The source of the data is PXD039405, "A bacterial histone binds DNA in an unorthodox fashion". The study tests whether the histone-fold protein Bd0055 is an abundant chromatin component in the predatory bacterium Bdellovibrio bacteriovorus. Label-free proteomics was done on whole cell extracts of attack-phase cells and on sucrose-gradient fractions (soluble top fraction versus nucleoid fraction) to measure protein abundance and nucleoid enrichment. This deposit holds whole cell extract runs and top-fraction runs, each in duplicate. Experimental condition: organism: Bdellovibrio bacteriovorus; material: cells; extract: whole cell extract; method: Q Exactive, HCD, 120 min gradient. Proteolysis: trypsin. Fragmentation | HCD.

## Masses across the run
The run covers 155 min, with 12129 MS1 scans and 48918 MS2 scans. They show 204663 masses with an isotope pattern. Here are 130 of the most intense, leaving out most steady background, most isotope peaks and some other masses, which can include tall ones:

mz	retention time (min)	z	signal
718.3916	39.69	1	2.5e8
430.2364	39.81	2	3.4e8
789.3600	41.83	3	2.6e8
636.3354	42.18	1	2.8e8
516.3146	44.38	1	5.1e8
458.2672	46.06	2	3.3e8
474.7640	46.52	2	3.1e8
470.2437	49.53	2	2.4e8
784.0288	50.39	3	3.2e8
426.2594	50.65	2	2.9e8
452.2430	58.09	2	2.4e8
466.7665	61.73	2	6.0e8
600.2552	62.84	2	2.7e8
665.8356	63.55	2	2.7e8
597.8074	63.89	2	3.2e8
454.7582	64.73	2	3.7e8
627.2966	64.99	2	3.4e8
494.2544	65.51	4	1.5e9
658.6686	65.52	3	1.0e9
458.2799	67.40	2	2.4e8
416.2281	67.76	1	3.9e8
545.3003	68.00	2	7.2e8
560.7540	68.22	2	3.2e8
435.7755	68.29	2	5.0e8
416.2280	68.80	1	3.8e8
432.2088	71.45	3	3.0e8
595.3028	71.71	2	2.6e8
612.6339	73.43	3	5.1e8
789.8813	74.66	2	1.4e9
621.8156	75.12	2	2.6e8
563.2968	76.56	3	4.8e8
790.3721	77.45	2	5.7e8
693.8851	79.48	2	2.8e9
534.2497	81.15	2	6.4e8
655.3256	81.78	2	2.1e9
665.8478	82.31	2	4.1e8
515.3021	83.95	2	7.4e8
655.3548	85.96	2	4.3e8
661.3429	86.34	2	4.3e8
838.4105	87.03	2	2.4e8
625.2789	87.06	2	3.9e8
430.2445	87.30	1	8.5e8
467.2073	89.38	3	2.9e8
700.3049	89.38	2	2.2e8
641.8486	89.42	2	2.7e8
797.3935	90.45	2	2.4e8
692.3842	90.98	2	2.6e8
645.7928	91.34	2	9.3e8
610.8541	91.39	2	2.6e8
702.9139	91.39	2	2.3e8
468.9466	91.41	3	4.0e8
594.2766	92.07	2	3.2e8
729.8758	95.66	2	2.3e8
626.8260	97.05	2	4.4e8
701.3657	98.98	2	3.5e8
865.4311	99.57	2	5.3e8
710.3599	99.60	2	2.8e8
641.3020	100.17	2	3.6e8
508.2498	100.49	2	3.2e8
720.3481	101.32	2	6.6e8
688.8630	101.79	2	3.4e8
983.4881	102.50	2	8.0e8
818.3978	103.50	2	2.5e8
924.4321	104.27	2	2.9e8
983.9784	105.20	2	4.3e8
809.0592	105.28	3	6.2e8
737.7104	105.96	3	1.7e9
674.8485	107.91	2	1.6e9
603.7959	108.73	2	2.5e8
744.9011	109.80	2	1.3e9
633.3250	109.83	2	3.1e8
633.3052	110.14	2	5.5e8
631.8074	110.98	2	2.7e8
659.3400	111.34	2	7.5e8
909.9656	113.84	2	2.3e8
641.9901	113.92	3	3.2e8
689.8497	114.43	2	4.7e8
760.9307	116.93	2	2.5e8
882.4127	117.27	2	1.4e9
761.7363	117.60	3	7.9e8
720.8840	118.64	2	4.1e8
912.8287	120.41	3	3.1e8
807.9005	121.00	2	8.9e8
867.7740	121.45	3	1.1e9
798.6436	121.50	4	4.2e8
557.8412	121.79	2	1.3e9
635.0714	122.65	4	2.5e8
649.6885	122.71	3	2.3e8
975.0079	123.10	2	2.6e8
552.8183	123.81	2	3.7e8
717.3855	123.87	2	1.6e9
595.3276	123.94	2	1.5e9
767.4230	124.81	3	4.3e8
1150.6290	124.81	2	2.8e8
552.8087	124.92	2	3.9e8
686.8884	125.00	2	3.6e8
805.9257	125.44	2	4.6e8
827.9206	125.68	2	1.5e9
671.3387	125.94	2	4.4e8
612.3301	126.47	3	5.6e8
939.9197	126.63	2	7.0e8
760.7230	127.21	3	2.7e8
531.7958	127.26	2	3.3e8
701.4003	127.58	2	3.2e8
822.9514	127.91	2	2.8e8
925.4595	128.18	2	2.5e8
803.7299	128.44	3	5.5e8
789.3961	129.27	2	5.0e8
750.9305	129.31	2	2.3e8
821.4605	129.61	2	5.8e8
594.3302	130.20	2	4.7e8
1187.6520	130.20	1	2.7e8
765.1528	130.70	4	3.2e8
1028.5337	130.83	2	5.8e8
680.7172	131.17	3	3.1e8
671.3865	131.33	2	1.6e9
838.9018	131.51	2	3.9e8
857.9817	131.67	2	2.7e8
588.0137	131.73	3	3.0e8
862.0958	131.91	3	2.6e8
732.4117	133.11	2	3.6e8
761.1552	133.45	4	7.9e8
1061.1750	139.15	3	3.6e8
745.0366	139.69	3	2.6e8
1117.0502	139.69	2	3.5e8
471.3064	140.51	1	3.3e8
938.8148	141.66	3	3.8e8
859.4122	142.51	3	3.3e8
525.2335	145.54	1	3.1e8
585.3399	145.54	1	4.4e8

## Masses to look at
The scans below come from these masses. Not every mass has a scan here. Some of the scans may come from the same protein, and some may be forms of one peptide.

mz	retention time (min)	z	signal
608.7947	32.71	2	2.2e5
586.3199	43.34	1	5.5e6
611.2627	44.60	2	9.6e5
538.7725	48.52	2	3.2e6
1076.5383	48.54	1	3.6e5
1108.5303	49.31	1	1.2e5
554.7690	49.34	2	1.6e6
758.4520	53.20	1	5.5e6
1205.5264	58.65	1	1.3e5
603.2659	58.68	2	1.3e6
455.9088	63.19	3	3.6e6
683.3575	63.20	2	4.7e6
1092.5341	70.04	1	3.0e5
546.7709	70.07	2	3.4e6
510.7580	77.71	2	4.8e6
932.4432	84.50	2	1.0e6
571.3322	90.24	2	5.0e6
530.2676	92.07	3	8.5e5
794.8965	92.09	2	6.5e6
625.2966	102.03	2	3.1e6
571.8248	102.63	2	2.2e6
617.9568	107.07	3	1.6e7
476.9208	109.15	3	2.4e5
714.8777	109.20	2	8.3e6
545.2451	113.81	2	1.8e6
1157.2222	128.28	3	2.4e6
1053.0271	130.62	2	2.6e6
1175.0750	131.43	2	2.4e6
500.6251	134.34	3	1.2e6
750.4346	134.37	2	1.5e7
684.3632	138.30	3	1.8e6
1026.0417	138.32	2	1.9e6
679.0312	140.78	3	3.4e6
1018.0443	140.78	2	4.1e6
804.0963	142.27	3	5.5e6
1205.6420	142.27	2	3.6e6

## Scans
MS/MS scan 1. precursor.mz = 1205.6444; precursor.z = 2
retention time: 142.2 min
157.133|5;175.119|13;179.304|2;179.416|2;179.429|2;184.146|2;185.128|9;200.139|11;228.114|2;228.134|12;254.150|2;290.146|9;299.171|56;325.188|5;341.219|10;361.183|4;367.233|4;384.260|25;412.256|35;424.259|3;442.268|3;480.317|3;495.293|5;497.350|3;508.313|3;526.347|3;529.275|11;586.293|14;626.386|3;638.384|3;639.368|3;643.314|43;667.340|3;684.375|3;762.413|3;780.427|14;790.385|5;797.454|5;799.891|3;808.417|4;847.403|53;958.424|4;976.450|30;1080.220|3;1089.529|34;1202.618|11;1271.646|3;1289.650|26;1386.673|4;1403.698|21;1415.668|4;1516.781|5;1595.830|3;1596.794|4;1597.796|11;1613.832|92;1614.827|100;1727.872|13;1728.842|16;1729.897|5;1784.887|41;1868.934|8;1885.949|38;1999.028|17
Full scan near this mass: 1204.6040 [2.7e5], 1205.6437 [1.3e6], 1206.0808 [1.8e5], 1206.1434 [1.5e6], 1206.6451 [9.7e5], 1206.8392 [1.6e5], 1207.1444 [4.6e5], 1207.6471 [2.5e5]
Rank 1: ALNILTGNPLNSLLEGFGGPAADR
P(correct): 0.99
Identified fragments: 175.119 is y1; 290.146 is y2; 361.183 is y3; 529.275 is y5; 586.293 is y6; 643.314 is y7; 790.385 is y8; 847.403 is y9; 976.450 is y10; 1089.529 is y11; 1202.618 is y12; 1289.650 is y13; 1403.698 is y14; 1516.781 is y15; 1613.832 is y16; 1727.872 is y17; 1784.887 is y18; 1885.949 is y19; 1999.028 is y20; 185.128 is b2; 299.171 is b3; 412.256 is b4; 626.386 is b6; 797.454 is b8; 1271.646 is y13-H2O; 1386.673 is y14-NH3; 1595.830 is y16-H2O; 1596.794 is y16-NH3; 1868.934 is y19-NH3; 508.313 is b5-NH3; 780.427 is b8-NH3; 157.133 is a2; 384.260 is a4; 200.139 is int LN-CO; 228.134 is int LN; 325.188 is int NPL; 341.219 is int LNI; 442.268 is int NILT; 638.384 is int PLNSLL; 1614.827 is y16 isotope

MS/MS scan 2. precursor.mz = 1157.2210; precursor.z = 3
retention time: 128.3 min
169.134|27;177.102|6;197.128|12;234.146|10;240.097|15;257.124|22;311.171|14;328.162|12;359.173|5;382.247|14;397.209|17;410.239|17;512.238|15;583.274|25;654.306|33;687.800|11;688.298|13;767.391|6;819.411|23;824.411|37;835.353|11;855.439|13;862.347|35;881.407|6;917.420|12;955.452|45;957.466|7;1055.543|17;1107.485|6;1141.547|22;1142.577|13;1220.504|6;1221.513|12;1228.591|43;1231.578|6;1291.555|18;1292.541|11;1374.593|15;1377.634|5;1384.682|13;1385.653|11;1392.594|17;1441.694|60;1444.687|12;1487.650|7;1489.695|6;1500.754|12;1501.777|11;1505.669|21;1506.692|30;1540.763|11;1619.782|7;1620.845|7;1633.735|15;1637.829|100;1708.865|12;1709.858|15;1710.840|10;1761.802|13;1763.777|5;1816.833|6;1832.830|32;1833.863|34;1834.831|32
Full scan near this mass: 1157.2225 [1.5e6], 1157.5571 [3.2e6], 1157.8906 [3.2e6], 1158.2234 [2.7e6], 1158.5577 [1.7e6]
Rank 1: GFGSGFDGHPFNATIQQAPVGGVSSVMGLAADYSK
P(correct): 0.99
Identified fragments: 234.146 is y2; 397.209 is y3; 512.238 is y4; 583.274 is y5; 654.306 is y6; 767.391 is y7; 824.411 is y8; 955.452 is y9; 1141.547 is y11; 1228.591 is y12; 1384.682 is y14; 1441.694 is y15; 1540.763 is y16; 1637.829 is y17; 819.411 is y17 2+; 1708.865 is y18; 862.347 is b9; 1220.504 is b12; 1291.555 is b13; 1392.594 is b14; 1505.669 is b15; 1633.735 is b16; 1761.802 is b17; 881.407 is b17 2+; 1832.830 is b18; 1619.782 is y17-H2O; 1374.593 is b14-H2O; 687.800 is b14-H2O 2+; 688.298 is b14-NH3 2+; 1487.650 is b15-H2O; 177.102 is a2; 169.134 is int PV-CO; 197.128 is int PV; 257.124 is int QQ; 311.171 is int PVGG; 328.162 is int QQA; 359.173 is int PFN; 410.239 is int PVGGV; 1709.858 is y18 isotope

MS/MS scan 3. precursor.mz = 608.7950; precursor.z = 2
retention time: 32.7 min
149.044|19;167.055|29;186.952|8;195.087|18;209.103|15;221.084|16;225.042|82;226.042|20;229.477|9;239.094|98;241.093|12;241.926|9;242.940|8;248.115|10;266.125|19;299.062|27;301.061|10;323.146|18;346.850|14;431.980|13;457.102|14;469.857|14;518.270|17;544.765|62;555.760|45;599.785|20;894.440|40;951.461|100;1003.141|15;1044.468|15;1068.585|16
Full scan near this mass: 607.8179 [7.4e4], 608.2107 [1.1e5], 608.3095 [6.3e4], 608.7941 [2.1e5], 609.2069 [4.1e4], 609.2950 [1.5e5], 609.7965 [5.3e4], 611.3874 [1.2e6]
Rank 1: AGHGGGYVGTQGR
P(correct): 0.90
Identified fragments: 518.270 is y5; 894.440 is y9; 951.461 is y10; 544.765 is y11 2+; 266.125 is b3; 323.146 is b4; 248.115 is b3-H2O; 599.785 is precursor-H2O 2+

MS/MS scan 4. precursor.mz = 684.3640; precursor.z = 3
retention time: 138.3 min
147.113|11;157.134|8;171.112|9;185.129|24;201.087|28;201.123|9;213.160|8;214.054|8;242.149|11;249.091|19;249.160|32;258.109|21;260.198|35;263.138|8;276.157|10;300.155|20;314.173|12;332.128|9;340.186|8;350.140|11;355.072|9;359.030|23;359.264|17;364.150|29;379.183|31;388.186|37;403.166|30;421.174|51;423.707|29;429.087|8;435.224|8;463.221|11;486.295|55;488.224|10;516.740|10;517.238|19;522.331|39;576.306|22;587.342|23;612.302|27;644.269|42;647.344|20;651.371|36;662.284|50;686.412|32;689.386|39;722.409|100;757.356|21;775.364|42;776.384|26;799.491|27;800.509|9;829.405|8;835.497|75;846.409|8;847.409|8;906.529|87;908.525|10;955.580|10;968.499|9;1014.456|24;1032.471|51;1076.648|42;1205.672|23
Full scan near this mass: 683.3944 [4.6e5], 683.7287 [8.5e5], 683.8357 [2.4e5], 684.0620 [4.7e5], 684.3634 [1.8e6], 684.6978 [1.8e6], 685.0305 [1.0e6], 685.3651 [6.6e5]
Rank 1: TM[+15.9949]TAPGSLAEGLALAEYVLK
P(correct): 0.99
Identified fragments: 147.113 is y1; 260.198 is y2; 359.264 is y3; 522.331 is y4; 651.371 is y5; 722.409 is y6; 835.497 is y7; 906.529 is y8; 1076.648 is y10; 1205.672 is y11; 249.091 is b2; 350.140 is b3; 421.174 is b4; 662.284 is b7; 775.364 is b8; 846.409 is b9; 1032.471 is b11; 332.128 is b3-H2O; 403.166 is b4-H2O; 644.269 is b7-H2O; 757.356 is b8-H2O; 1014.456 is b11-H2O; 157.134 is int LA-CO; 171.112 is int GL; 185.129 is int LA; 201.087 is int AE; 201.123 is int SL; 213.160 is int VL; 242.149 is int GLA; 258.109 is int AEG; 263.138 is int YV; 300.155 is int EGL; 314.173 is int LAE; 364.150 is int AEY; 463.221 is int AEYV; 847.409 is b9 isotope
Further peaks fit a co-eluting peptide: YIVEALIQYGVIVTPLEK (3+, m/z 683.40): 276.157 is y2; 486.295 is y4; 576.306 is b5; 587.342 is y5; 686.412 is y6; 689.386 is b6; 799.491 is y7; 955.580 is y9

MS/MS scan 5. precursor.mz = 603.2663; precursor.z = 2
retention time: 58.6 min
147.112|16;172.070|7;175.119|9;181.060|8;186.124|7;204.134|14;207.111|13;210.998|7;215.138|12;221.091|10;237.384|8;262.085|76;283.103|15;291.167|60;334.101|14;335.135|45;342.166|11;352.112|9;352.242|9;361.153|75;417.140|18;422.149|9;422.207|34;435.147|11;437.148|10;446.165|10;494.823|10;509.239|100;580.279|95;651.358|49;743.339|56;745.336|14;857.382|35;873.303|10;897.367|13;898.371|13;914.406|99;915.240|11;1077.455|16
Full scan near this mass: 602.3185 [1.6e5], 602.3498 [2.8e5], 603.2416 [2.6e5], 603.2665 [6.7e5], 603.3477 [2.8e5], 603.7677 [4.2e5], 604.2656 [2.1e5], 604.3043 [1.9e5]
Rank 1: GAYGNYASMSGK
P(correct): 0.99
Identified fragments: 147.112 is y1; 204.134 is y2; 291.167 is y3; 422.207 is y4; 509.239 is y5; 580.279 is y6; 743.339 is y7; 857.382 is y8; 914.406 is y9; 1077.455 is y10; 186.124 is y2-H2O; 446.165 is b5-NH3; 897.367 is b9-H2O; 172.070 is int GN; 221.091 is int YG; 335.135 is int YGN; 898.371 is b9-H2O isotope

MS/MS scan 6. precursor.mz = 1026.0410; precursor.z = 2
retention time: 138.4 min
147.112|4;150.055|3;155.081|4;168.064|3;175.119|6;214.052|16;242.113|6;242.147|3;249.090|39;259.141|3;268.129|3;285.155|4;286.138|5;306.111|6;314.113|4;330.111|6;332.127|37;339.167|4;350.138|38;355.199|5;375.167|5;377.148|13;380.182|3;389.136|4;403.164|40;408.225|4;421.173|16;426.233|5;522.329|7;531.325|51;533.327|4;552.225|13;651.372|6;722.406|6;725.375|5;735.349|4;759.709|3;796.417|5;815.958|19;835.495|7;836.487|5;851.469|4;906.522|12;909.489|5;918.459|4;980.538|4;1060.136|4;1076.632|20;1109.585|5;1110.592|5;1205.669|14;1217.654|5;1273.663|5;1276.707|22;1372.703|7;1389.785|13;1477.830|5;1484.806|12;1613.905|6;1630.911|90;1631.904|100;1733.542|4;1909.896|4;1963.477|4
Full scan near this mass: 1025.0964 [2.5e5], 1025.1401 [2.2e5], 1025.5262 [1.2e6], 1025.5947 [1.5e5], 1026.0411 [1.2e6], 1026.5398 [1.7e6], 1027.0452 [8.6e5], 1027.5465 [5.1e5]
The same neutral mass as scan 4, at another charge and at about the same time. Recurring here: that scan's y1, y4, y5, y6, y7, y8, y10 and y11.
Rank 1: TM[+15.9949]TAPGSLAEGLALAEYVLK
P(correct): 0.99
Identified fragments: 147.112 is y1; 522.329 is y4; 651.372 is y5; 722.406 is y6; 835.495 is y7; 906.522 is y8; 1076.632 is y10; 1205.669 is y11; 1276.707 is y12; 1389.785 is y13; 1630.911 is y16; 815.958 is y16 2+; 851.469 is y17 2+; 249.090 is b2; 350.138 is b3; 421.173 is b4; 1613.905 is y16-NH3; 286.138 is b3-CH4SO; 332.127 is b3-H2O; 403.164 is b4-H2O; 155.081 is int PG; 242.113 is int PGS; 242.147 is int GLA; 355.199 is int PGSL; 426.233 is int PGSLA; 1631.904 is y16 isotope

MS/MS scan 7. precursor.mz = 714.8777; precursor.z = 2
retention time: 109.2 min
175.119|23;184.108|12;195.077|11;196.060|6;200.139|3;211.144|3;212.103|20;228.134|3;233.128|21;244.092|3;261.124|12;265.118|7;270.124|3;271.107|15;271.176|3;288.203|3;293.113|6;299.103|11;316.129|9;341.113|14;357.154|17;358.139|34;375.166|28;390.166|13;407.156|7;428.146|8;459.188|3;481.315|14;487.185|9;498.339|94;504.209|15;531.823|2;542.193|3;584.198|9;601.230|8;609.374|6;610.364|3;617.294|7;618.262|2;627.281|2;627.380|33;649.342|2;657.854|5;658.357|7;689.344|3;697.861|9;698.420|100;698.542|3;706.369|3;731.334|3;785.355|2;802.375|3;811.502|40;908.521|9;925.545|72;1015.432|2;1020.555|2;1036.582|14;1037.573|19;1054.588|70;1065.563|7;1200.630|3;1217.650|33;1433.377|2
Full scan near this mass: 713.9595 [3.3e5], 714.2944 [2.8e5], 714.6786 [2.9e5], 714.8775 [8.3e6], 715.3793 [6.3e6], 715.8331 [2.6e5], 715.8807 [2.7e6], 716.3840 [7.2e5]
Rank 1: NPYENLAEPLIR
P(correct): 0.99
Identified fragments: 175.119 is y1; 288.203 is y2; 498.339 is y4; 627.380 is y5; 698.420 is y6; 811.502 is y7; 925.545 is y8; 1054.588 is y9; 1217.650 is y10; 657.854 is y11 2+; 212.103 is b2; 375.166 is b3; 504.209 is b4; 731.334 is b6; 802.375 is b7; 271.176 is y2-NH3; 481.315 is y4-NH3; 609.374 is y5-H2O; 908.521 is y8-NH3; 1036.582 is y9-H2O; 1200.630 is y10-NH3; 649.342 is y11-NH3 2+; 195.077 is b2-NH3; 357.154 is b3-H2O; 358.139 is b3-NH3; 487.185 is b4-NH3; 601.230 is b5-NH3; 184.108 is a2; 706.369 is precursor-NH3 2+; 200.139 is int NL-CO; 211.144 is int PL; 228.134 is int NL; 233.128 is int PY-CO; 244.092 is int EN; 261.124 is int PY; 265.118 is int YE-CO; 293.113 is int YE; 390.166 is int PYE; 407.156 is int YEN; 617.294 is int PYENL; 658.357 is y11 2+ isotope

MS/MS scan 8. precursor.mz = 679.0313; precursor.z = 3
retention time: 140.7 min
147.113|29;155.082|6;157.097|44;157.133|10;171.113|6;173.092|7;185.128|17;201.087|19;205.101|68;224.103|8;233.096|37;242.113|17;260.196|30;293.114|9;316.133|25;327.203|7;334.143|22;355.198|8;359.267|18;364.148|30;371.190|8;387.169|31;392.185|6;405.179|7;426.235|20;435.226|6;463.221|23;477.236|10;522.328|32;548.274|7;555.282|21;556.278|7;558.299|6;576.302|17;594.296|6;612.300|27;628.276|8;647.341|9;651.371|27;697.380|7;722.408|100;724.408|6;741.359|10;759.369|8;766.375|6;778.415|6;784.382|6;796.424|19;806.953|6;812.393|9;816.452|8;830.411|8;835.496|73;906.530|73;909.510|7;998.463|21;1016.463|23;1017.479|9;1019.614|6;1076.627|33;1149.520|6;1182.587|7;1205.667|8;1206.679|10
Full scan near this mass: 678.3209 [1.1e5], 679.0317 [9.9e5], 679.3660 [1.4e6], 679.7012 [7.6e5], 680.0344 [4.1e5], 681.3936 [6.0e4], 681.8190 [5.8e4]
Compared with scan 6, this peptide measures about 16.00 Da lighter. Recurring here: scan 6's y1, y4, y5, y6, y7, y8, y10 and y11. Moved by the same mass: that scan's b2 to 233.096, b3 to 334.143, b4 to 405.179.
Rank 1: TMTAPGSLAEGLALAEYVLK
P(correct): 0.99
Identified fragments: 147.113 is y1; 260.196 is y2; 359.267 is y3; 522.328 is y4; 651.371 is y5; 722.408 is y6; 835.496 is y7; 906.530 is y8; 1019.614 is y9; 1076.627 is y10; 1205.667 is y11; 233.096 is b2; 334.143 is b3; 405.179 is b4; 759.369 is b8; 830.411 is b9; 1016.463 is b11; 806.953 is y16-H2O 2+; 316.133 is b3-H2O; 387.169 is b4-H2O; 628.276 is b7-H2O; 741.359 is b8-H2O; 812.393 is b9-H2O; 998.463 is b11-H2O; 1182.587 is b13-H2O; 205.101 is a2; 155.082 is int PG; 157.133 is int LA-CO; 171.113 is int GL; 173.092 is int TA; 185.128 is int LA; 201.087 is int AE; 224.103 is int PGS-H2O; 242.113 is int PGS; 293.114 is int EY; 355.198 is int PGSL; 364.148 is int AEY; 371.190 is int LAEG; 392.185 is int EYV; 426.235 is int PGSLA; 463.221 is int AEYV; 477.236 is int LAEY; 1206.679 is y11 isotope

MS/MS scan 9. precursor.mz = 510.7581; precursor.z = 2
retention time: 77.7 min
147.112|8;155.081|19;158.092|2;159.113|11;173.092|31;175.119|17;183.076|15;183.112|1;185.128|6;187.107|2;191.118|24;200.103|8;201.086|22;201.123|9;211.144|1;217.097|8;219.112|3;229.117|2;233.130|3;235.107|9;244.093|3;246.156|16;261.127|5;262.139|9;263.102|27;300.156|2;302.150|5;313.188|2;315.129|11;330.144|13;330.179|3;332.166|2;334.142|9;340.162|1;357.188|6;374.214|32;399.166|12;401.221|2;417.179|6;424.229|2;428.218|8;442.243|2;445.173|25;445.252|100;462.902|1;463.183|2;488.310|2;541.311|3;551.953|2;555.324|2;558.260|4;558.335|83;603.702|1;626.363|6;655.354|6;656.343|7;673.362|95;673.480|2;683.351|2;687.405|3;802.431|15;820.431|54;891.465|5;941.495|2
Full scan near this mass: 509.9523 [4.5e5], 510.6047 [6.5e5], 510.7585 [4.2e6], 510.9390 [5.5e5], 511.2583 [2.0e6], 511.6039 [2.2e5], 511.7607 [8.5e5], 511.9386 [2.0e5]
Rank 1: EAFDLAQAR
P(correct): 0.99
Identified fragments: 175.119 is y1; 246.156 is y2; 374.214 is y3; 445.252 is y4; 558.335 is y5; 673.362 is y6; 820.431 is y7; 891.465 is y8; 201.086 is b2; 463.183 is b4; 158.092 is y1-NH3; 357.188 is y3-NH3; 541.311 is y5-NH3; 655.354 is y6-H2O; 183.076 is b2-H2O; 330.144 is b3-H2O; 445.173 is b4-H2O; 558.260 is b5-H2O; 173.092 is a2; 185.128 is int LA; 191.118 is int AF-CO; 200.103 is int AQ; 201.123 is int DL-CO; 219.112 is int AF; 229.117 is int DL; 235.107 is int FD-CO; 263.102 is int FD; 300.156 is int DLA; 313.188 is int LAQ; 334.142 is int AFD

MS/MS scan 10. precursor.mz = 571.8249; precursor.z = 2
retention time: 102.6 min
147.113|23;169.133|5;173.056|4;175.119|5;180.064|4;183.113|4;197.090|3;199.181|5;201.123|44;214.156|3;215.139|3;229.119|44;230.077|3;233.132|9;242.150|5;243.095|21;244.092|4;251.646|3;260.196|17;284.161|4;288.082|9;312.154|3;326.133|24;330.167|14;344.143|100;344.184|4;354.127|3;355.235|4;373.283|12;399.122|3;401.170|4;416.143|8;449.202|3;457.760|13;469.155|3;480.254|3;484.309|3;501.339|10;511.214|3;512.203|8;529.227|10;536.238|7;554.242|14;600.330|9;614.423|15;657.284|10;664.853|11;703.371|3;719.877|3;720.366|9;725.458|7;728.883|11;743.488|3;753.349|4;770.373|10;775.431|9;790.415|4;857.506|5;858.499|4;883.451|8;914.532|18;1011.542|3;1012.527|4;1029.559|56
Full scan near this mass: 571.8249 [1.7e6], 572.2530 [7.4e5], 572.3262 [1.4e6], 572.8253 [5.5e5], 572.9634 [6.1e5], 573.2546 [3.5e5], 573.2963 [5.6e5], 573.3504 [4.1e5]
Rank 1: LN[+0.9840]GDQLQILK
P(correct): 0.99
Identified fragments: 147.113 is y1; 260.196 is y2; 373.283 is y3; 501.339 is y4; 614.423 is y5; 857.506 is y7; 914.532 is y8; 1029.559 is y9; 229.119 is b2; 401.170 is b4; 529.227 is b5; 770.373 is b7; 883.451 is b8; 484.309 is y4-NH3; 725.458 is y6-NH3; 1011.542 is y9-H2O; 1012.527 is y9-NH3; 511.214 is b5-H2O; 512.203 is b5-NH3; 753.349 is b7-NH3; 201.123 is a2; 173.056 is int N[+0.9840]G; 214.156 is int QL-CO; 242.150 is int QL; 244.092 is int DQ; 288.082 is int N[+0.9840]GD; 355.235 is int LQI; 416.143 is int N[+0.9840]GDQ

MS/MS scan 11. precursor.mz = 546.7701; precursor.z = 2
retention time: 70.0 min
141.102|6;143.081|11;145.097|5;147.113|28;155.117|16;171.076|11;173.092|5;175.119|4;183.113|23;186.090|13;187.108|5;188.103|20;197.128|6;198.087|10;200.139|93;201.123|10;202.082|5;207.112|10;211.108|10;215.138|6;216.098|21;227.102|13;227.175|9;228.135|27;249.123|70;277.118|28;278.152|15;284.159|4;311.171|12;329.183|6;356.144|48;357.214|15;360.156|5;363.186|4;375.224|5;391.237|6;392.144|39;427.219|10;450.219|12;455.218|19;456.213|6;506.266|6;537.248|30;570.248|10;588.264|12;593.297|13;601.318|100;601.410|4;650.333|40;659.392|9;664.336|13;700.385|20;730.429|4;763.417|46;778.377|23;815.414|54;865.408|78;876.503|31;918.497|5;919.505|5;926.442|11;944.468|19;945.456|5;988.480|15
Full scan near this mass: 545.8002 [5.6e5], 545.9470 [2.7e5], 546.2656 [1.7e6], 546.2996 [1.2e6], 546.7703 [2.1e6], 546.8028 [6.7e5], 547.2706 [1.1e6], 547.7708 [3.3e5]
Rank 1: NLSNASDLMK
P(correct): 0.99
Identified fragments: 147.113 is y1; 278.152 is y2; 391.237 is y3; 506.266 is y4; 593.297 is y5; 664.336 is y6; 778.377 is y7; 865.408 is y8; 228.135 is b2; 211.108 is b2-NH3; 570.248 is b6-NH3; 200.139 is a2
Further peaks fit a co-eluting peptide: NTLLLSSTDK (2+, m/z 546.30): 216.098 is b2; 329.183 is b3; 363.186 is y3; 450.219 is y4; 537.248 is y5; 650.333 is y6; 763.417 is y7; 876.503 is y8

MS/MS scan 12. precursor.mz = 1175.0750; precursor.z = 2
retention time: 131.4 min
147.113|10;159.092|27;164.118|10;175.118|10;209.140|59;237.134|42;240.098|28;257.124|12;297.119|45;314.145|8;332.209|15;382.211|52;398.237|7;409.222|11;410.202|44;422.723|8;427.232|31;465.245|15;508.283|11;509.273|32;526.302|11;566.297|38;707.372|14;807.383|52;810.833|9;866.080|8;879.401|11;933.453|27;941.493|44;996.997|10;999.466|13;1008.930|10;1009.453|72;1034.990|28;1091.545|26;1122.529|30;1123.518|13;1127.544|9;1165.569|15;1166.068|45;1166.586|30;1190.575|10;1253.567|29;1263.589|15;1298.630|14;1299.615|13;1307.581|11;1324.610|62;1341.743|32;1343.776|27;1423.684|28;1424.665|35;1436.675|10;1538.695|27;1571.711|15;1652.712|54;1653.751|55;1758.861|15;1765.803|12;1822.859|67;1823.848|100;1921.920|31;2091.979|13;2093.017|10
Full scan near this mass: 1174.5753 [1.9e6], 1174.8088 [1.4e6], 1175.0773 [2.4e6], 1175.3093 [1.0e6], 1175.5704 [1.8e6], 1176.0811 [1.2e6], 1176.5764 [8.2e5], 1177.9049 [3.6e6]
Rank 1: QQGLVGINDVAMISDQGNFWR picked at isotope +1
P(correct): 0.90
Lower-ranked matches: QQGLVGIN[+0.9840]DVAMISDQGNFWR - 0.10
Identified fragments (top candidate): 175.118 is y1; 807.383 is y6; 1009.453 is y8; 1122.529 is y9; 1253.567 is y10; 1324.610 is y11; 1423.684 is y12; 1538.695 is y13; 1765.803 is y15; 1822.859 is y16; 1921.920 is y17; 257.124 is b2; 314.145 is b3; 427.232 is b4; 526.302 is b5; 1307.581 is y11-NH3; 240.098 is b2-NH3; 297.119 is b3-NH3; 409.222 is b4-H2O; 410.202 is b4-NH3; 508.283 is b5-H2O; 509.273 is b5-NH3; 566.297 is b6-NH3; 1823.848 is b18-NH3; 1165.569 is precursor-H2O 2+; 1166.068 is precursor-NH3 2+; 398.237 is int QGLV; 159.092 is imm(W)

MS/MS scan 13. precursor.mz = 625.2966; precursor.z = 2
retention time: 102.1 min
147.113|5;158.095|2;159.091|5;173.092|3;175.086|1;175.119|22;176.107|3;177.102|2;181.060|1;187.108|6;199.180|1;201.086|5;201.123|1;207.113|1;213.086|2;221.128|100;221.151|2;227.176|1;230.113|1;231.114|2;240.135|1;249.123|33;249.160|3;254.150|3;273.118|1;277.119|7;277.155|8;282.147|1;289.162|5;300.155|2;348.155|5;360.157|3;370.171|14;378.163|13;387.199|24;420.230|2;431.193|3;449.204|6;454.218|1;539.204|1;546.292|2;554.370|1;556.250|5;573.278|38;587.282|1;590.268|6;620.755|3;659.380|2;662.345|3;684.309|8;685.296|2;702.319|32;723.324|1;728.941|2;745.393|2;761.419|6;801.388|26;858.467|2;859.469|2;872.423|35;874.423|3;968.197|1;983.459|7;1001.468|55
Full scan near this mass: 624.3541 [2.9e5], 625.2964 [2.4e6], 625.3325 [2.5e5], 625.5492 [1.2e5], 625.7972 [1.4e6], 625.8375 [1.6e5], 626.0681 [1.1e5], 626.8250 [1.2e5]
Rank 1: TFEAVEWPDR
P(correct): 0.99
Identified fragments: 175.119 is y1; 387.199 is y3; 573.278 is y4; 702.319 is y5; 801.388 is y6; 872.423 is y7; 1001.468 is y8; 249.123 is b2; 378.163 is b3; 449.204 is b4; 158.095 is y1-NH3; 273.118 is y2-NH3; 370.171 is y3-NH3; 556.250 is y4-NH3; 684.309 is y5-H2O; 685.296 is y5-NH3; 983.459 is y8-H2O; 231.114 is b2-H2O; 360.157 is b3-H2O; 431.193 is b4-H2O; 221.128 is a2; 173.092 is int EA-CO; 201.086 is int EA; 213.086 is int PD; 277.119 is int FE; 282.147 is int EAV-H2O; 300.155 is int EAV; 348.155 is int FEA; 159.091 is imm(W)

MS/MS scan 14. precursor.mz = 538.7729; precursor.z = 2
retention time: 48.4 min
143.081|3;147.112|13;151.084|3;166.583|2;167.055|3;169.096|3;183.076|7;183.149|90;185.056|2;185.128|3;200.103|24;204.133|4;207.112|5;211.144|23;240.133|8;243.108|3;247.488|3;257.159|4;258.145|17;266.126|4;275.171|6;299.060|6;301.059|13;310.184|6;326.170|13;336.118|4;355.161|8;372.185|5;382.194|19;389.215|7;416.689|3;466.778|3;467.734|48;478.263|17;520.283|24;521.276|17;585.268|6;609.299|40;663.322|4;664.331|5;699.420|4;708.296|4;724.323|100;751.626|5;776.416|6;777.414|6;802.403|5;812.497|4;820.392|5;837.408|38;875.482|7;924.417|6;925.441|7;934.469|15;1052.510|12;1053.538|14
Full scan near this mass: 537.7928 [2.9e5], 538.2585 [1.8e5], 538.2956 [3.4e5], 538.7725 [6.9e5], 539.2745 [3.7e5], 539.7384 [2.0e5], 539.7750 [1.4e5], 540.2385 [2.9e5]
Rank 1: AAPIDGYNQK
P(correct): 0.99
Identified fragments: 147.112 is y1; 275.171 is y2; 389.215 is y3; 609.299 is y5; 724.323 is y6; 837.408 is y7; 934.469 is y8; 467.734 is y8 2+; 143.081 is b2; 240.133 is b3; 257.159 is y2-H2O; 258.145 is y2-NH3; 372.185 is y3-NH3; 169.096 is int AP; 183.149 is int PI-CO; 211.144 is int PI; 243.108 is int NQ; 326.170 is int PID; 336.118 is int DGY

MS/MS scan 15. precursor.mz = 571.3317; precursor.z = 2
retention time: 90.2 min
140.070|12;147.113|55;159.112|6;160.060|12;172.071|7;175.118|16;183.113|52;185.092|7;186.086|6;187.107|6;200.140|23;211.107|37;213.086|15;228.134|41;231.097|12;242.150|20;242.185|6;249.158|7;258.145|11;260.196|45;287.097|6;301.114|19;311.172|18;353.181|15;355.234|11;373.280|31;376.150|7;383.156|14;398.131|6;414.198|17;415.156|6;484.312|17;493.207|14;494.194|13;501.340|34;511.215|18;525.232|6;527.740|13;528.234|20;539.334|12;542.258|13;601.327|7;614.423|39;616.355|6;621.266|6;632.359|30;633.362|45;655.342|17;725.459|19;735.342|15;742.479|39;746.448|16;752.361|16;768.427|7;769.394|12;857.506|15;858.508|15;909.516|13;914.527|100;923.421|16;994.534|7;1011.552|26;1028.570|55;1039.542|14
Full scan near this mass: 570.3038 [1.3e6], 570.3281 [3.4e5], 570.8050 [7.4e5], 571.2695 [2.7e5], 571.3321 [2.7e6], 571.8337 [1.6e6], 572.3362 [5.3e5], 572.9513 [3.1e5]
Relative to scan 10, this peptide measures about 0.99 Da lighter. The peaks in common include scan 10's y1, y2, y3, y4, y5, y7 and y8. Shifted by that mass: scan 10's b2 to 228.134, b5 to 528.234, y9 to 1028.570.
Rank 1: LNGDQLQILK
P(correct): 0.99
Identified fragments: 147.113 is y1; 260.196 is y2; 373.280 is y3; 501.340 is y4; 614.423 is y5; 742.479 is y6; 857.506 is y7; 914.527 is y8; 1028.570 is y9; 228.134 is b2; 528.234 is b5; 242.185 is y2-H2O; 484.312 is y4-NH3; 725.459 is y6-NH3; 1011.552 is y9-NH3; 211.107 is b2-NH3; 383.156 is b4-NH3; 511.215 is b5-NH3; 752.361 is b7-NH3; 200.140 is a2; 172.071 is int NG; 242.150 is int QL; 287.097 is int NGD; 301.114 is int GDQ; 355.234 is int LQI; 414.198 is int GDQL; 415.156 is int NGDQ; 858.508 is y7 isotope

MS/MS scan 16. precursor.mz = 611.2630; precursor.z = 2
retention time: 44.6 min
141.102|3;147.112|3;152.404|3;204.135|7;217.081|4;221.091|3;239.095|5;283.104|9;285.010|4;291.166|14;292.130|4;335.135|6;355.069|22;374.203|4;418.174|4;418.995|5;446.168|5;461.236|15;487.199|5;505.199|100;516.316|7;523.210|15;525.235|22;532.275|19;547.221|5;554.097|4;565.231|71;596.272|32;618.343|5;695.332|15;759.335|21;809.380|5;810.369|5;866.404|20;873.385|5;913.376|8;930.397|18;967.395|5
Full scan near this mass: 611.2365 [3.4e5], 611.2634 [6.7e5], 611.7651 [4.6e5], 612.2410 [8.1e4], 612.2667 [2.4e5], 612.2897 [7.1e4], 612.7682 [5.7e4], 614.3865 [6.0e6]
Relative to scan 5, the neutral mass is about 15.99 Da heavier. Recurring here: that scan's y1, y2 and y3. Shifted by that mass: that scan's y5 to 525.235, y6 to 596.272, y7 to 759.335, y8 to 873.385, y9 to 930.397.
Rank 1: GAYGNYASM[+15.9949]SGK
P(correct): 0.99
Identified fragments: 147.112 is y1; 204.135 is y2; 291.166 is y3; 525.235 is y5; 596.272 is y6; 759.335 is y7; 873.385 is y8; 930.397 is y9; 292.130 is b3; 374.203 is y4-CH4SO; 461.236 is y5-CH4SO; 532.275 is y6-CH4SO; 695.332 is y7-CH4SO; 809.380 is y8-CH4SO; 866.404 is y9-CH4SO; 913.376 is y9-NH3; 446.168 is b5-NH3; 335.135 is int YGN

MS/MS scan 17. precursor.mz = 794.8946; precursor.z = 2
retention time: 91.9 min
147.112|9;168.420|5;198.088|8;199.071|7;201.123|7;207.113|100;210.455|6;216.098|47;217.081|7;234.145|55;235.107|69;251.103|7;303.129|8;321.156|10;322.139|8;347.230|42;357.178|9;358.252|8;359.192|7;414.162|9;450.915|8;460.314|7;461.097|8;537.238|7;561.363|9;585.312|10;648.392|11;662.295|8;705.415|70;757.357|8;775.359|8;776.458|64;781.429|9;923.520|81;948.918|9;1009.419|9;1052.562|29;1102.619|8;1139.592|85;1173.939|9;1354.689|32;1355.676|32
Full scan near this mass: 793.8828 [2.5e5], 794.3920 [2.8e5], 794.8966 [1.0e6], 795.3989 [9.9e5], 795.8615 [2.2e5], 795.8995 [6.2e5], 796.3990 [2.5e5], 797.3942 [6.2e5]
Rank 1: AYSQSEFAGSTILSK
P(correct): 0.99
Identified fragments: 147.112 is y1; 234.145 is y2; 347.230 is y3; 460.314 is y4; 561.363 is y5; 648.392 is y6; 705.415 is y7; 776.458 is y8; 923.520 is y9; 1052.562 is y10; 1139.592 is y11; 1354.689 is y13; 235.107 is b2; 322.139 is b3; 537.238 is b5; 207.113 is a2; 198.088 is int SQ-H2O; 199.071 is int SE-H2O; 201.123 is int LS; 216.098 is int SQ; 217.081 is int SE; 251.103 is int YS; 303.129 is int SQS; 359.192 is int GSTI

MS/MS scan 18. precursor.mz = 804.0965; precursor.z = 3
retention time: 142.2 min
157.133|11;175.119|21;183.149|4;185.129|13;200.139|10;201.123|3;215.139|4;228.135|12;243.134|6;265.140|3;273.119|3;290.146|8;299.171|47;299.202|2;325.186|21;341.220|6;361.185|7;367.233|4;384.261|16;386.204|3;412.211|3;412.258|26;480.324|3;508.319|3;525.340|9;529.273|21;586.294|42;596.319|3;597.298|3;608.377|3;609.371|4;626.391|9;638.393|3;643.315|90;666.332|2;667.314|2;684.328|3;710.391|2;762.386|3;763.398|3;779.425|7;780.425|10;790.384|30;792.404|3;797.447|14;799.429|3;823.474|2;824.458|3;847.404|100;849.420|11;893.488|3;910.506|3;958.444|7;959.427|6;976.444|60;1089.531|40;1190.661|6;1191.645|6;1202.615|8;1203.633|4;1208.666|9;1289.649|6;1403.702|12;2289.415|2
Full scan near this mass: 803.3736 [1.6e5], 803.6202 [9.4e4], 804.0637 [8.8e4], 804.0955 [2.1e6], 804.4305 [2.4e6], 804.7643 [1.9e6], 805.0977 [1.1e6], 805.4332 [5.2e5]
Same neutral mass as scan 1, at another charge and at about the same time. Recurring here: scan 1's y7, y8, y9, y10, y11, y12, y13 and y14.
Rank 1: ALNILTGNPLNSLLEGFGGPAADR
P(correct): 0.99
Identified fragments: 175.119 is y1; 290.146 is y2; 361.185 is y3; 529.273 is y5; 265.140 is y5 2+; 586.294 is y6; 643.315 is y7; 790.384 is y8; 847.404 is y9; 976.444 is y10; 1089.531 is y11; 1202.615 is y12; 1289.649 is y13; 1403.702 is y14; 185.129 is b2; 299.171 is b3; 412.258 is b4; 525.340 is b5; 626.391 is b6; 797.447 is b8; 1208.666 is b12; 273.119 is y2-NH3; 958.444 is y10-H2O; 959.427 is y10-NH3; 508.319 is b5-NH3; 608.377 is b6-H2O; 780.425 is b8-NH3; 1190.661 is b12-H2O; 1191.645 is b12-NH3; 157.133 is a2; 384.261 is a4; 200.139 is int LN-CO; 201.123 is int SL; 215.139 is int LT; 228.135 is int LN; 243.134 is int LE; 325.186 is int NPL; 341.220 is int LNI; 386.204 is int LTGN

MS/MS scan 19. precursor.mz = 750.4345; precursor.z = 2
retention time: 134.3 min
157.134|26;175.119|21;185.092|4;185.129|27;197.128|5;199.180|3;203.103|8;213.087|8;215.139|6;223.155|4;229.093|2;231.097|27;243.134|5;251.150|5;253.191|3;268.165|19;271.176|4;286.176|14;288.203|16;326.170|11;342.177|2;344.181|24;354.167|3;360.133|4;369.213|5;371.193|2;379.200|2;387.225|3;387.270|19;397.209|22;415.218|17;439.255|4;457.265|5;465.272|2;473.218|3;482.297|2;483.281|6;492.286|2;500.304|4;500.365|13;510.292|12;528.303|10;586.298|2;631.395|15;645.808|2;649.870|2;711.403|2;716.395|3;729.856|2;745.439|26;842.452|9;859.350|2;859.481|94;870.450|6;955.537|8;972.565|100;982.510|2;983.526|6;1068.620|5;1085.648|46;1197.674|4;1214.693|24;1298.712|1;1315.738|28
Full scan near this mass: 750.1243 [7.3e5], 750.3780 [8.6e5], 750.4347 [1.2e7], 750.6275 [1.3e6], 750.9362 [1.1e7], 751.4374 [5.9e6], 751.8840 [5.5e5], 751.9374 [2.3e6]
Rank 1: ALTELLNNMLVIR
P(correct): 0.99
Identified fragments: 175.119 is y1; 288.203 is y2; 387.270 is y3; 631.395 is y5; 745.439 is y6; 859.481 is y7; 972.565 is y8; 1085.648 is y9; 1214.693 is y10; 1315.738 is y11; 185.129 is b2; 286.176 is b3; 415.218 is b4; 528.303 is b5; 271.176 is y2-NH3; 842.452 is y7-NH3; 955.537 is y8-NH3; 1068.620 is y9-NH3; 1197.674 is y10-NH3; 1298.712 is y11-NH3; 268.165 is b3-H2O; 397.209 is b4-H2O; 510.292 is b5-H2O; 982.510 is b9-H2O; 157.134 is a2; 387.225 is a4; 500.304 is a5; 197.128 is int LT-H2O; 203.103 is int TE-CO; 213.087 is int TE-H2O; 215.139 is int LT; 229.093 is int NN; 231.097 is int TE; 243.134 is int EL; 326.170 is int LTE-H2O; 342.177 is int LNN; 344.181 is int LTE; 360.133 is int NNM; 457.265 is int LTEL; 473.218 is int LNNM

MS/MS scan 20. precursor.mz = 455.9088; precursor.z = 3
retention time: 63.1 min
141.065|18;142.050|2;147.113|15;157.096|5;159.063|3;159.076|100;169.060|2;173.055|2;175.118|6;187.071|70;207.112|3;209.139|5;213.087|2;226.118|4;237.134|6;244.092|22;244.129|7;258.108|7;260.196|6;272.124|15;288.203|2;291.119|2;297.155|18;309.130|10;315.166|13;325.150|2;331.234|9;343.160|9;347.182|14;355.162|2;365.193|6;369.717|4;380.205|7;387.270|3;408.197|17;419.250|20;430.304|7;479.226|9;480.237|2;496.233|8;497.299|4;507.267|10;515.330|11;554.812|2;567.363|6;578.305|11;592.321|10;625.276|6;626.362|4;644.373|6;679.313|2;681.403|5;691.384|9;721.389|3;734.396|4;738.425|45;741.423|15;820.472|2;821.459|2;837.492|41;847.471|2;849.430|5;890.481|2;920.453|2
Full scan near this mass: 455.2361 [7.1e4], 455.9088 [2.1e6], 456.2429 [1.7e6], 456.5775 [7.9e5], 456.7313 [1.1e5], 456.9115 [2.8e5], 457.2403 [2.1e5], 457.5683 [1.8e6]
Rank 1: DAADGVVGNHVAIK
P(correct): 0.99
Identified fragments: 147.113 is y1; 260.196 is y2; 331.234 is y3; 430.304 is y4; 567.363 is y5; 681.403 is y6; 738.425 is y7; 369.717 is y7 2+; 837.492 is y8; 419.250 is y8 2+; 497.299 is y10 2+; 554.812 is y11 2+; 187.071 is b2; 258.108 is b3; 820.472 is y8-NH3; 169.060 is b2-H2O; 159.076 is a2; 157.096 is int GV; 173.055 is int DG; 209.139 is int HV-CO; 237.134 is int HV; 244.092 is int ADG; 272.124 is int DGV; 309.130 is int GNH; 343.160 is int ADGV; 408.197 is int VGNH

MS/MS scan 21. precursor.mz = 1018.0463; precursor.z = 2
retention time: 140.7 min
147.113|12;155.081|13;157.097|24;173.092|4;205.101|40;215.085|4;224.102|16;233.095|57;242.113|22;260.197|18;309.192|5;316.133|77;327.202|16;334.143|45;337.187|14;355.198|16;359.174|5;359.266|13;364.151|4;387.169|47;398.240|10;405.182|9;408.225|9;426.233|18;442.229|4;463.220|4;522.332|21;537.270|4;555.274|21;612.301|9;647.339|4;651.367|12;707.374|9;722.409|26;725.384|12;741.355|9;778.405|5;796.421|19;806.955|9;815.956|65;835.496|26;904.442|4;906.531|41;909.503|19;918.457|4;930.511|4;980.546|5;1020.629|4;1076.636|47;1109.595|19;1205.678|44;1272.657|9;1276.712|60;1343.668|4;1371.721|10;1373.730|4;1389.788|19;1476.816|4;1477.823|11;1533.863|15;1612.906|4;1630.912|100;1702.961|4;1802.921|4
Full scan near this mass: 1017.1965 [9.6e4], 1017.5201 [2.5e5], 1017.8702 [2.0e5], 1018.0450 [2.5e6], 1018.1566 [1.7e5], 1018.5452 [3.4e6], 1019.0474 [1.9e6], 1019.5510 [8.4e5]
The same neutral mass as scan 8, in a different charge state and at about the same time. The peaks in common include scan 8's y3, y4, y5, y6, y7, y8, y10 and y11.
Rank 1: TMTAPGSLAEGLALAEYVLK
P(correct): 0.99
Identified fragments: 147.113 is y1; 260.197 is y2; 359.266 is y3; 522.332 is y4; 651.367 is y5; 722.409 is y6; 835.496 is y7; 906.531 is y8; 1076.636 is y10; 1205.678 is y11; 1276.712 is y12; 1389.788 is y13; 1476.816 is y14; 1533.863 is y15; 1630.912 is y16; 815.956 is y16 2+; 233.095 is b2; 334.143 is b3; 405.182 is b4; 1612.906 is y16-H2O; 806.955 is y16-H2O 2+; 215.085 is b2-H2O; 316.133 is b3-H2O; 387.169 is b4-H2O; 741.355 is b8-H2O; 205.101 is a2; 155.081 is int PG; 173.092 is int TA; 224.102 is int PGS-H2O; 242.113 is int PGS; 355.198 is int PGSL; 364.151 is int AEY; 426.233 is int PGSLA; 463.220 is int AEYV; 555.274 is int PGSLAE

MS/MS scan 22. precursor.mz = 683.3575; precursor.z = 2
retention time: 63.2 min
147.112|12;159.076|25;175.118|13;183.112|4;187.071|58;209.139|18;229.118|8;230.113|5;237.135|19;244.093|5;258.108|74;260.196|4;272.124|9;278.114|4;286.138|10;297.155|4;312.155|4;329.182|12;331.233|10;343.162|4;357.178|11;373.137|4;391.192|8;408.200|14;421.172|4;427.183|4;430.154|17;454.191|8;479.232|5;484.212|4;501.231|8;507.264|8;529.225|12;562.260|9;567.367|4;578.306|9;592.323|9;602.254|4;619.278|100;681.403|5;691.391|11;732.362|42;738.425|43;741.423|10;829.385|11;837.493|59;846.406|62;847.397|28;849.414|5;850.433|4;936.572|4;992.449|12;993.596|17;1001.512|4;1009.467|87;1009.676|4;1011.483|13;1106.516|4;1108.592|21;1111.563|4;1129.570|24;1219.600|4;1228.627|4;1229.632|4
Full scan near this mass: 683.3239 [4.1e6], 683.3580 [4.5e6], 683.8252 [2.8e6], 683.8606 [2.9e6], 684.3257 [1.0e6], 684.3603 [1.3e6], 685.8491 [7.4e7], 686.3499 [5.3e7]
The same neutral mass as scan 20, in a different charge state and at about the same time. Shared peaks include that scan's b3, y1, y2, y3, y5, y6, y7 and y8.
Rank 1: DAADGVVGNHVAIK
P(correct): 0.99
Identified fragments: 147.112 is y1; 260.196 is y2; 331.233 is y3; 567.367 is y5; 681.403 is y6; 738.425 is y7; 837.493 is y8; 936.572 is y9; 993.596 is y10; 1108.592 is y11; 187.071 is b2; 258.108 is b3; 373.137 is b4; 430.154 is b5; 529.225 is b6; 1106.516 is b12; 1219.600 is b13; 159.076 is a2; 230.113 is a3; 501.231 is a6; 244.093 is int ADG; 272.124 is int DGV; 343.162 is int ADGV; 408.200 is int VGNH
Further peaks fit a co-eluting peptide: AGEVYNLGGNSER (2+, m/z 683.32): 175.118 is y1; 357.178 is b4; 391.192 is y3; 562.260 is y5; 619.278 is y6; 732.362 is y7; 846.406 is y8; 1009.467 is y9

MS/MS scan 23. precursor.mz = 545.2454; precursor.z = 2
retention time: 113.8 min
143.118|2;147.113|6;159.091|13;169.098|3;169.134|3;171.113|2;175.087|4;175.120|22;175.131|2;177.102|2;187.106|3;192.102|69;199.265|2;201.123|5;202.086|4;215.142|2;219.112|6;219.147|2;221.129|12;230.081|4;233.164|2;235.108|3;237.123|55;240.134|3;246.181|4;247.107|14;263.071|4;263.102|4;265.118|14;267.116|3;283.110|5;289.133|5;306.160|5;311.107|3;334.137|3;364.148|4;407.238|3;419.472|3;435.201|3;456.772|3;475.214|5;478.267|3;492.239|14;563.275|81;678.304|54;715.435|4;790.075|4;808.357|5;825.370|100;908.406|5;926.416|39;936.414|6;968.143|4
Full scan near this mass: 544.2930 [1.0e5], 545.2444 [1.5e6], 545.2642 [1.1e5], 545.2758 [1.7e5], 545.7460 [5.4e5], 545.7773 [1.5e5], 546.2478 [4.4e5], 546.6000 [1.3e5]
Rank 1: YTFDAWMR
P(correct): 0.99
Identified fragments: 175.120 is y1; 306.160 is y2; 492.239 is y3; 563.275 is y4; 678.304 is y5; 825.370 is y6; 926.416 is y7; 265.118 is b2; 289.133 is y2-NH3; 475.214 is y3-NH3; 908.406 is y7-H2O; 247.107 is b2-H2O; 237.123 is a2; 235.108 is int FD-CO; 263.102 is int FD; 334.137 is int FDA; 364.148 is int TFD; 159.091 is imm(W)

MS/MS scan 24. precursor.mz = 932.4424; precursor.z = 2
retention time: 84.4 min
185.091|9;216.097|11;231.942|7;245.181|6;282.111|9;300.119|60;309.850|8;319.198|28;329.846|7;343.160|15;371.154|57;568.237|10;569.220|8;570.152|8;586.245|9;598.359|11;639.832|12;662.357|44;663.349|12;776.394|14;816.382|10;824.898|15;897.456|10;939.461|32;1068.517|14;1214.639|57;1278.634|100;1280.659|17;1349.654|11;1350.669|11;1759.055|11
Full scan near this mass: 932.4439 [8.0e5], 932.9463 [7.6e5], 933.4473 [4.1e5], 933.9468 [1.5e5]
Rank 1: TNPSDAPLEYNPM[+15.9949]VATK
P(correct): 0.99
Identified fragments: 319.198 is y3; 662.357 is y6; 776.394 is y7; 939.461 is y8; 1068.517 is y9; 1278.634 is y11; 639.832 is y11 2+; 1349.654 is y12; 824.898 is y15 2+; 216.097 is b2; 586.245 is b6; 598.359 is y6-CH4SO; 1214.639 is y11-CH4SO; 816.382 is y15-NH3 2+; 568.237 is b6-H2O; 569.220 is b6-NH3; 185.091 is int PS; 282.111 is int PSD-H2O; 300.119 is int PSD; 371.154 is int PSDA; 1350.669 is y12 isotope

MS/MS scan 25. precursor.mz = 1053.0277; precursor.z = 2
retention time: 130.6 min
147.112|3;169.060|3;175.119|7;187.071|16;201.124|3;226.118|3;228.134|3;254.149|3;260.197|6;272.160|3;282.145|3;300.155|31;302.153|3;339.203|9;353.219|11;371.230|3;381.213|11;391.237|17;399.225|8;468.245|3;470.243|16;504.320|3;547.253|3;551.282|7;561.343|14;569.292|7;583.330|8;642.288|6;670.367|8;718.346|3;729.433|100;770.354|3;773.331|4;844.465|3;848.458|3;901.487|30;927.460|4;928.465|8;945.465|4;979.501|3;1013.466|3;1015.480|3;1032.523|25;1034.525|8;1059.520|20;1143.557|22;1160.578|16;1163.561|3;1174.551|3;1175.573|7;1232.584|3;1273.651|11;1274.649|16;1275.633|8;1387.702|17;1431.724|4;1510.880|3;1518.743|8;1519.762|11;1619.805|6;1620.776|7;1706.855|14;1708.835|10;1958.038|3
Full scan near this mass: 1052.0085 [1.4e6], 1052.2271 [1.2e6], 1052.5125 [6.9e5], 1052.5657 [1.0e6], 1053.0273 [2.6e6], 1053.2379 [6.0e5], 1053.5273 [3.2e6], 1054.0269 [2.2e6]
Rank 1: EGLVSTMNLQMGDPAGLMIK
P(correct): 0.99
Identified fragments: 147.112 is y1; 260.197 is y2; 391.237 is y3; 504.320 is y4; 561.343 is y5; 729.433 is y7; 844.465 is y8; 901.487 is y9; 1032.523 is y10; 1160.578 is y11; 1273.651 is y12; 1387.702 is y13; 1518.743 is y14; 1619.805 is y15; 1706.855 is y16; 187.071 is b2; 300.155 is b3; 399.225 is b4; 718.346 is b7; 945.465 is b9; 1015.480 is y10-NH3; 1143.557 is y11-NH3; 979.501 is y19-H2O 2+; 169.060 is b2-H2O; 282.145 is b3-H2O; 381.213 is b4-H2O; 468.245 is b5-H2O; 569.292 is b6-H2O; 927.460 is b9-H2O; 272.160 is a3; 371.230 is a4; 226.118 is int PAG; 228.134 is int NL; 302.153 is int GLM; 339.203 is int PAGL; 470.243 is int PAGLM; 583.330 is int PAGLMI; 1274.649 is y12 isotope

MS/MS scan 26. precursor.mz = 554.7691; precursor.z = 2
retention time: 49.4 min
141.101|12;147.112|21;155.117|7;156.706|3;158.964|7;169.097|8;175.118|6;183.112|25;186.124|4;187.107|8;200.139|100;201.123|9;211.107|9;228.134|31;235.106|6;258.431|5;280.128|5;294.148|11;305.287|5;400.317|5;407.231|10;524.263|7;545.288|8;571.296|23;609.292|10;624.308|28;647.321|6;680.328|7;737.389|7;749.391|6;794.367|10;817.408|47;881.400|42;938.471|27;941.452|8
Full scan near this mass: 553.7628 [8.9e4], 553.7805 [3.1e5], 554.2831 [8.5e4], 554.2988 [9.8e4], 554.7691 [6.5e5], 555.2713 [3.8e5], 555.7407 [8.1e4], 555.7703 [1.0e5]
Relative to scan 11, this peptide measures about 16.00 Da heavier. Recurring here: scan 11's b2 and y1. Moved by the same mass: scan 11's y2 to 294.148, y3 to 407.231, y5 to 609.292, y6 to 680.328, y7 to 794.367.
Rank 1: NLSNASDLM[+15.9949]K
P(correct): 0.99
Identified fragments: 147.112 is y1; 294.148 is y2; 407.231 is y3; 609.292 is y5; 680.328 is y6; 794.367 is y7; 881.400 is y8; 228.134 is b2; 545.288 is y5-CH4SO; 817.408 is y8-CH4SO; 211.107 is b2-NH3; 200.139 is a2; 183.112 is int LS-H2O; 201.123 is int LS

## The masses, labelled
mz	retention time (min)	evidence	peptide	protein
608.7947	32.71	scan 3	AGHGGGYVGTQGR	Uncharacterized protein (Q6MNS7)
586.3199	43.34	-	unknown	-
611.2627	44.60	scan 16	GAYGNYASM[+15.9949]SGK	Uncharacterized protein (Q6MNS7)
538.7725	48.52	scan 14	AAPIDGYNQK	Uncharacterized protein (Q6MNS7)
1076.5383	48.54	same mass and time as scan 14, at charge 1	AAPIDGYNQK	Uncharacterized protein (Q6MNS7)
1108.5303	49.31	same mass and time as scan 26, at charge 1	NLSNASDLM[+15.9949]K	Uncharacterized protein (Q6MNS7)
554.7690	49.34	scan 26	NLSNASDLM[+15.9949]K	Uncharacterized protein (Q6MNS7)
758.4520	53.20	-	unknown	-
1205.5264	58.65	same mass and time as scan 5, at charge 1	GAYGNYASMSGK	Uncharacterized protein (Q6MNS7)
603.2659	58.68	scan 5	GAYGNYASMSGK	Uncharacterized protein (Q6MNS7)
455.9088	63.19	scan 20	DAADGVVGNHVAIK	Uncharacterized protein (Q6MNS7)
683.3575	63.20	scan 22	DAADGVVGNHVAIK	Uncharacterized protein (Q6MNS7)
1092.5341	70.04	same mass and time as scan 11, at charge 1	NLSNASDLMK	Uncharacterized protein (Q6MNS7)
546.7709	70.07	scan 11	NLSNASDLMK	Uncharacterized protein (Q6MNS7)
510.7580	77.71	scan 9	EAFDLAQAR	Uncharacterized protein (Q6MNS7)
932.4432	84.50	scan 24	TNPSDAPLEYNPM[+15.9949]VATK	Uncharacterized protein (Q6MNS7)
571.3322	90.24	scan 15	LNGDQLQILK	Uncharacterized protein (Q6MNS7)
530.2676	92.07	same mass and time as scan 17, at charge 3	AYSQSEFAGSTILSK	Uncharacterized protein (Q6MNS7)
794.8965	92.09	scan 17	AYSQSEFAGSTILSK	Uncharacterized protein (Q6MNS7)
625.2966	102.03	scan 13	TFEAVEWPDR	Uncharacterized protein (Q6MNS7)
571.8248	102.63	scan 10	LN[+0.9840]GDQLQILK	Uncharacterized protein (Q6MNS7)
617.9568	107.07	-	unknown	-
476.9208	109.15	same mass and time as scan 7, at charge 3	NPYENLAEPLIR	Uncharacterized protein (Q6MNS7)
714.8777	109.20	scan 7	NPYENLAEPLIR	Uncharacterized protein (Q6MNS7)
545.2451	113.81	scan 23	YTFDAWMR	Uncharacterized protein (Q6MNS7)
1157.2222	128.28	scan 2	GFGSGFDGHPFNATIQQAPVGGVSSVMGLAADYSK	Uncharacterized protein (Q6MNS7)
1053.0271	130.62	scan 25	EGLVSTMNLQMGDPAGLMIK	Uncharacterized protein (Q6MNS7)
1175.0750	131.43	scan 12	QQGLVGINDVAMISDQGNFWR picked at isotope +1	Uncharacterized protein (Q6MNS7)
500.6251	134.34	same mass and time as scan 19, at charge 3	ALTELLNNMLVIR	Uncharacterized protein (Q6MNS7)
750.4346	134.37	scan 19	ALTELLNNMLVIR	Uncharacterized protein (Q6MNS7)
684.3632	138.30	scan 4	TM[+15.9949]TAPGSLAEGLALAEYVLK	Uncharacterized protein (Q6MNS7)
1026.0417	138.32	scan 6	TM[+15.9949]TAPGSLAEGLALAEYVLK	Uncharacterized protein (Q6MNS7)
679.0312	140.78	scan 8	TMTAPGSLAEGLALAEYVLK	Uncharacterized protein (Q6MNS7)
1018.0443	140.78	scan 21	TMTAPGSLAEGLALAEYVLK	Uncharacterized protein (Q6MNS7)
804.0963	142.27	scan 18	ALNILTGNPLNSLLEGFGGPAADR	Uncharacterized protein (Q6MNS7)
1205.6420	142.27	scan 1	ALNILTGNPLNSLLEGFGGPAADR	Uncharacterized protein (Q6MNS7)

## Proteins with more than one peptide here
- Scans 1, 2, 3, 4, 5, 6, 7, 8, 9, 10, 11, 12, 13, 14, 15, 16, 17, 18, 19, 20, 21, 22, 23, 24, 25 and 26: 18 peptides of Uncharacterized protein (Bd1160, Q6MNS7). These scans cover residues 69-93, 132-179, 181-226, 238-246, 249-273, 300-320, 344-397, 491-513 and 534-555 of its 561 residues.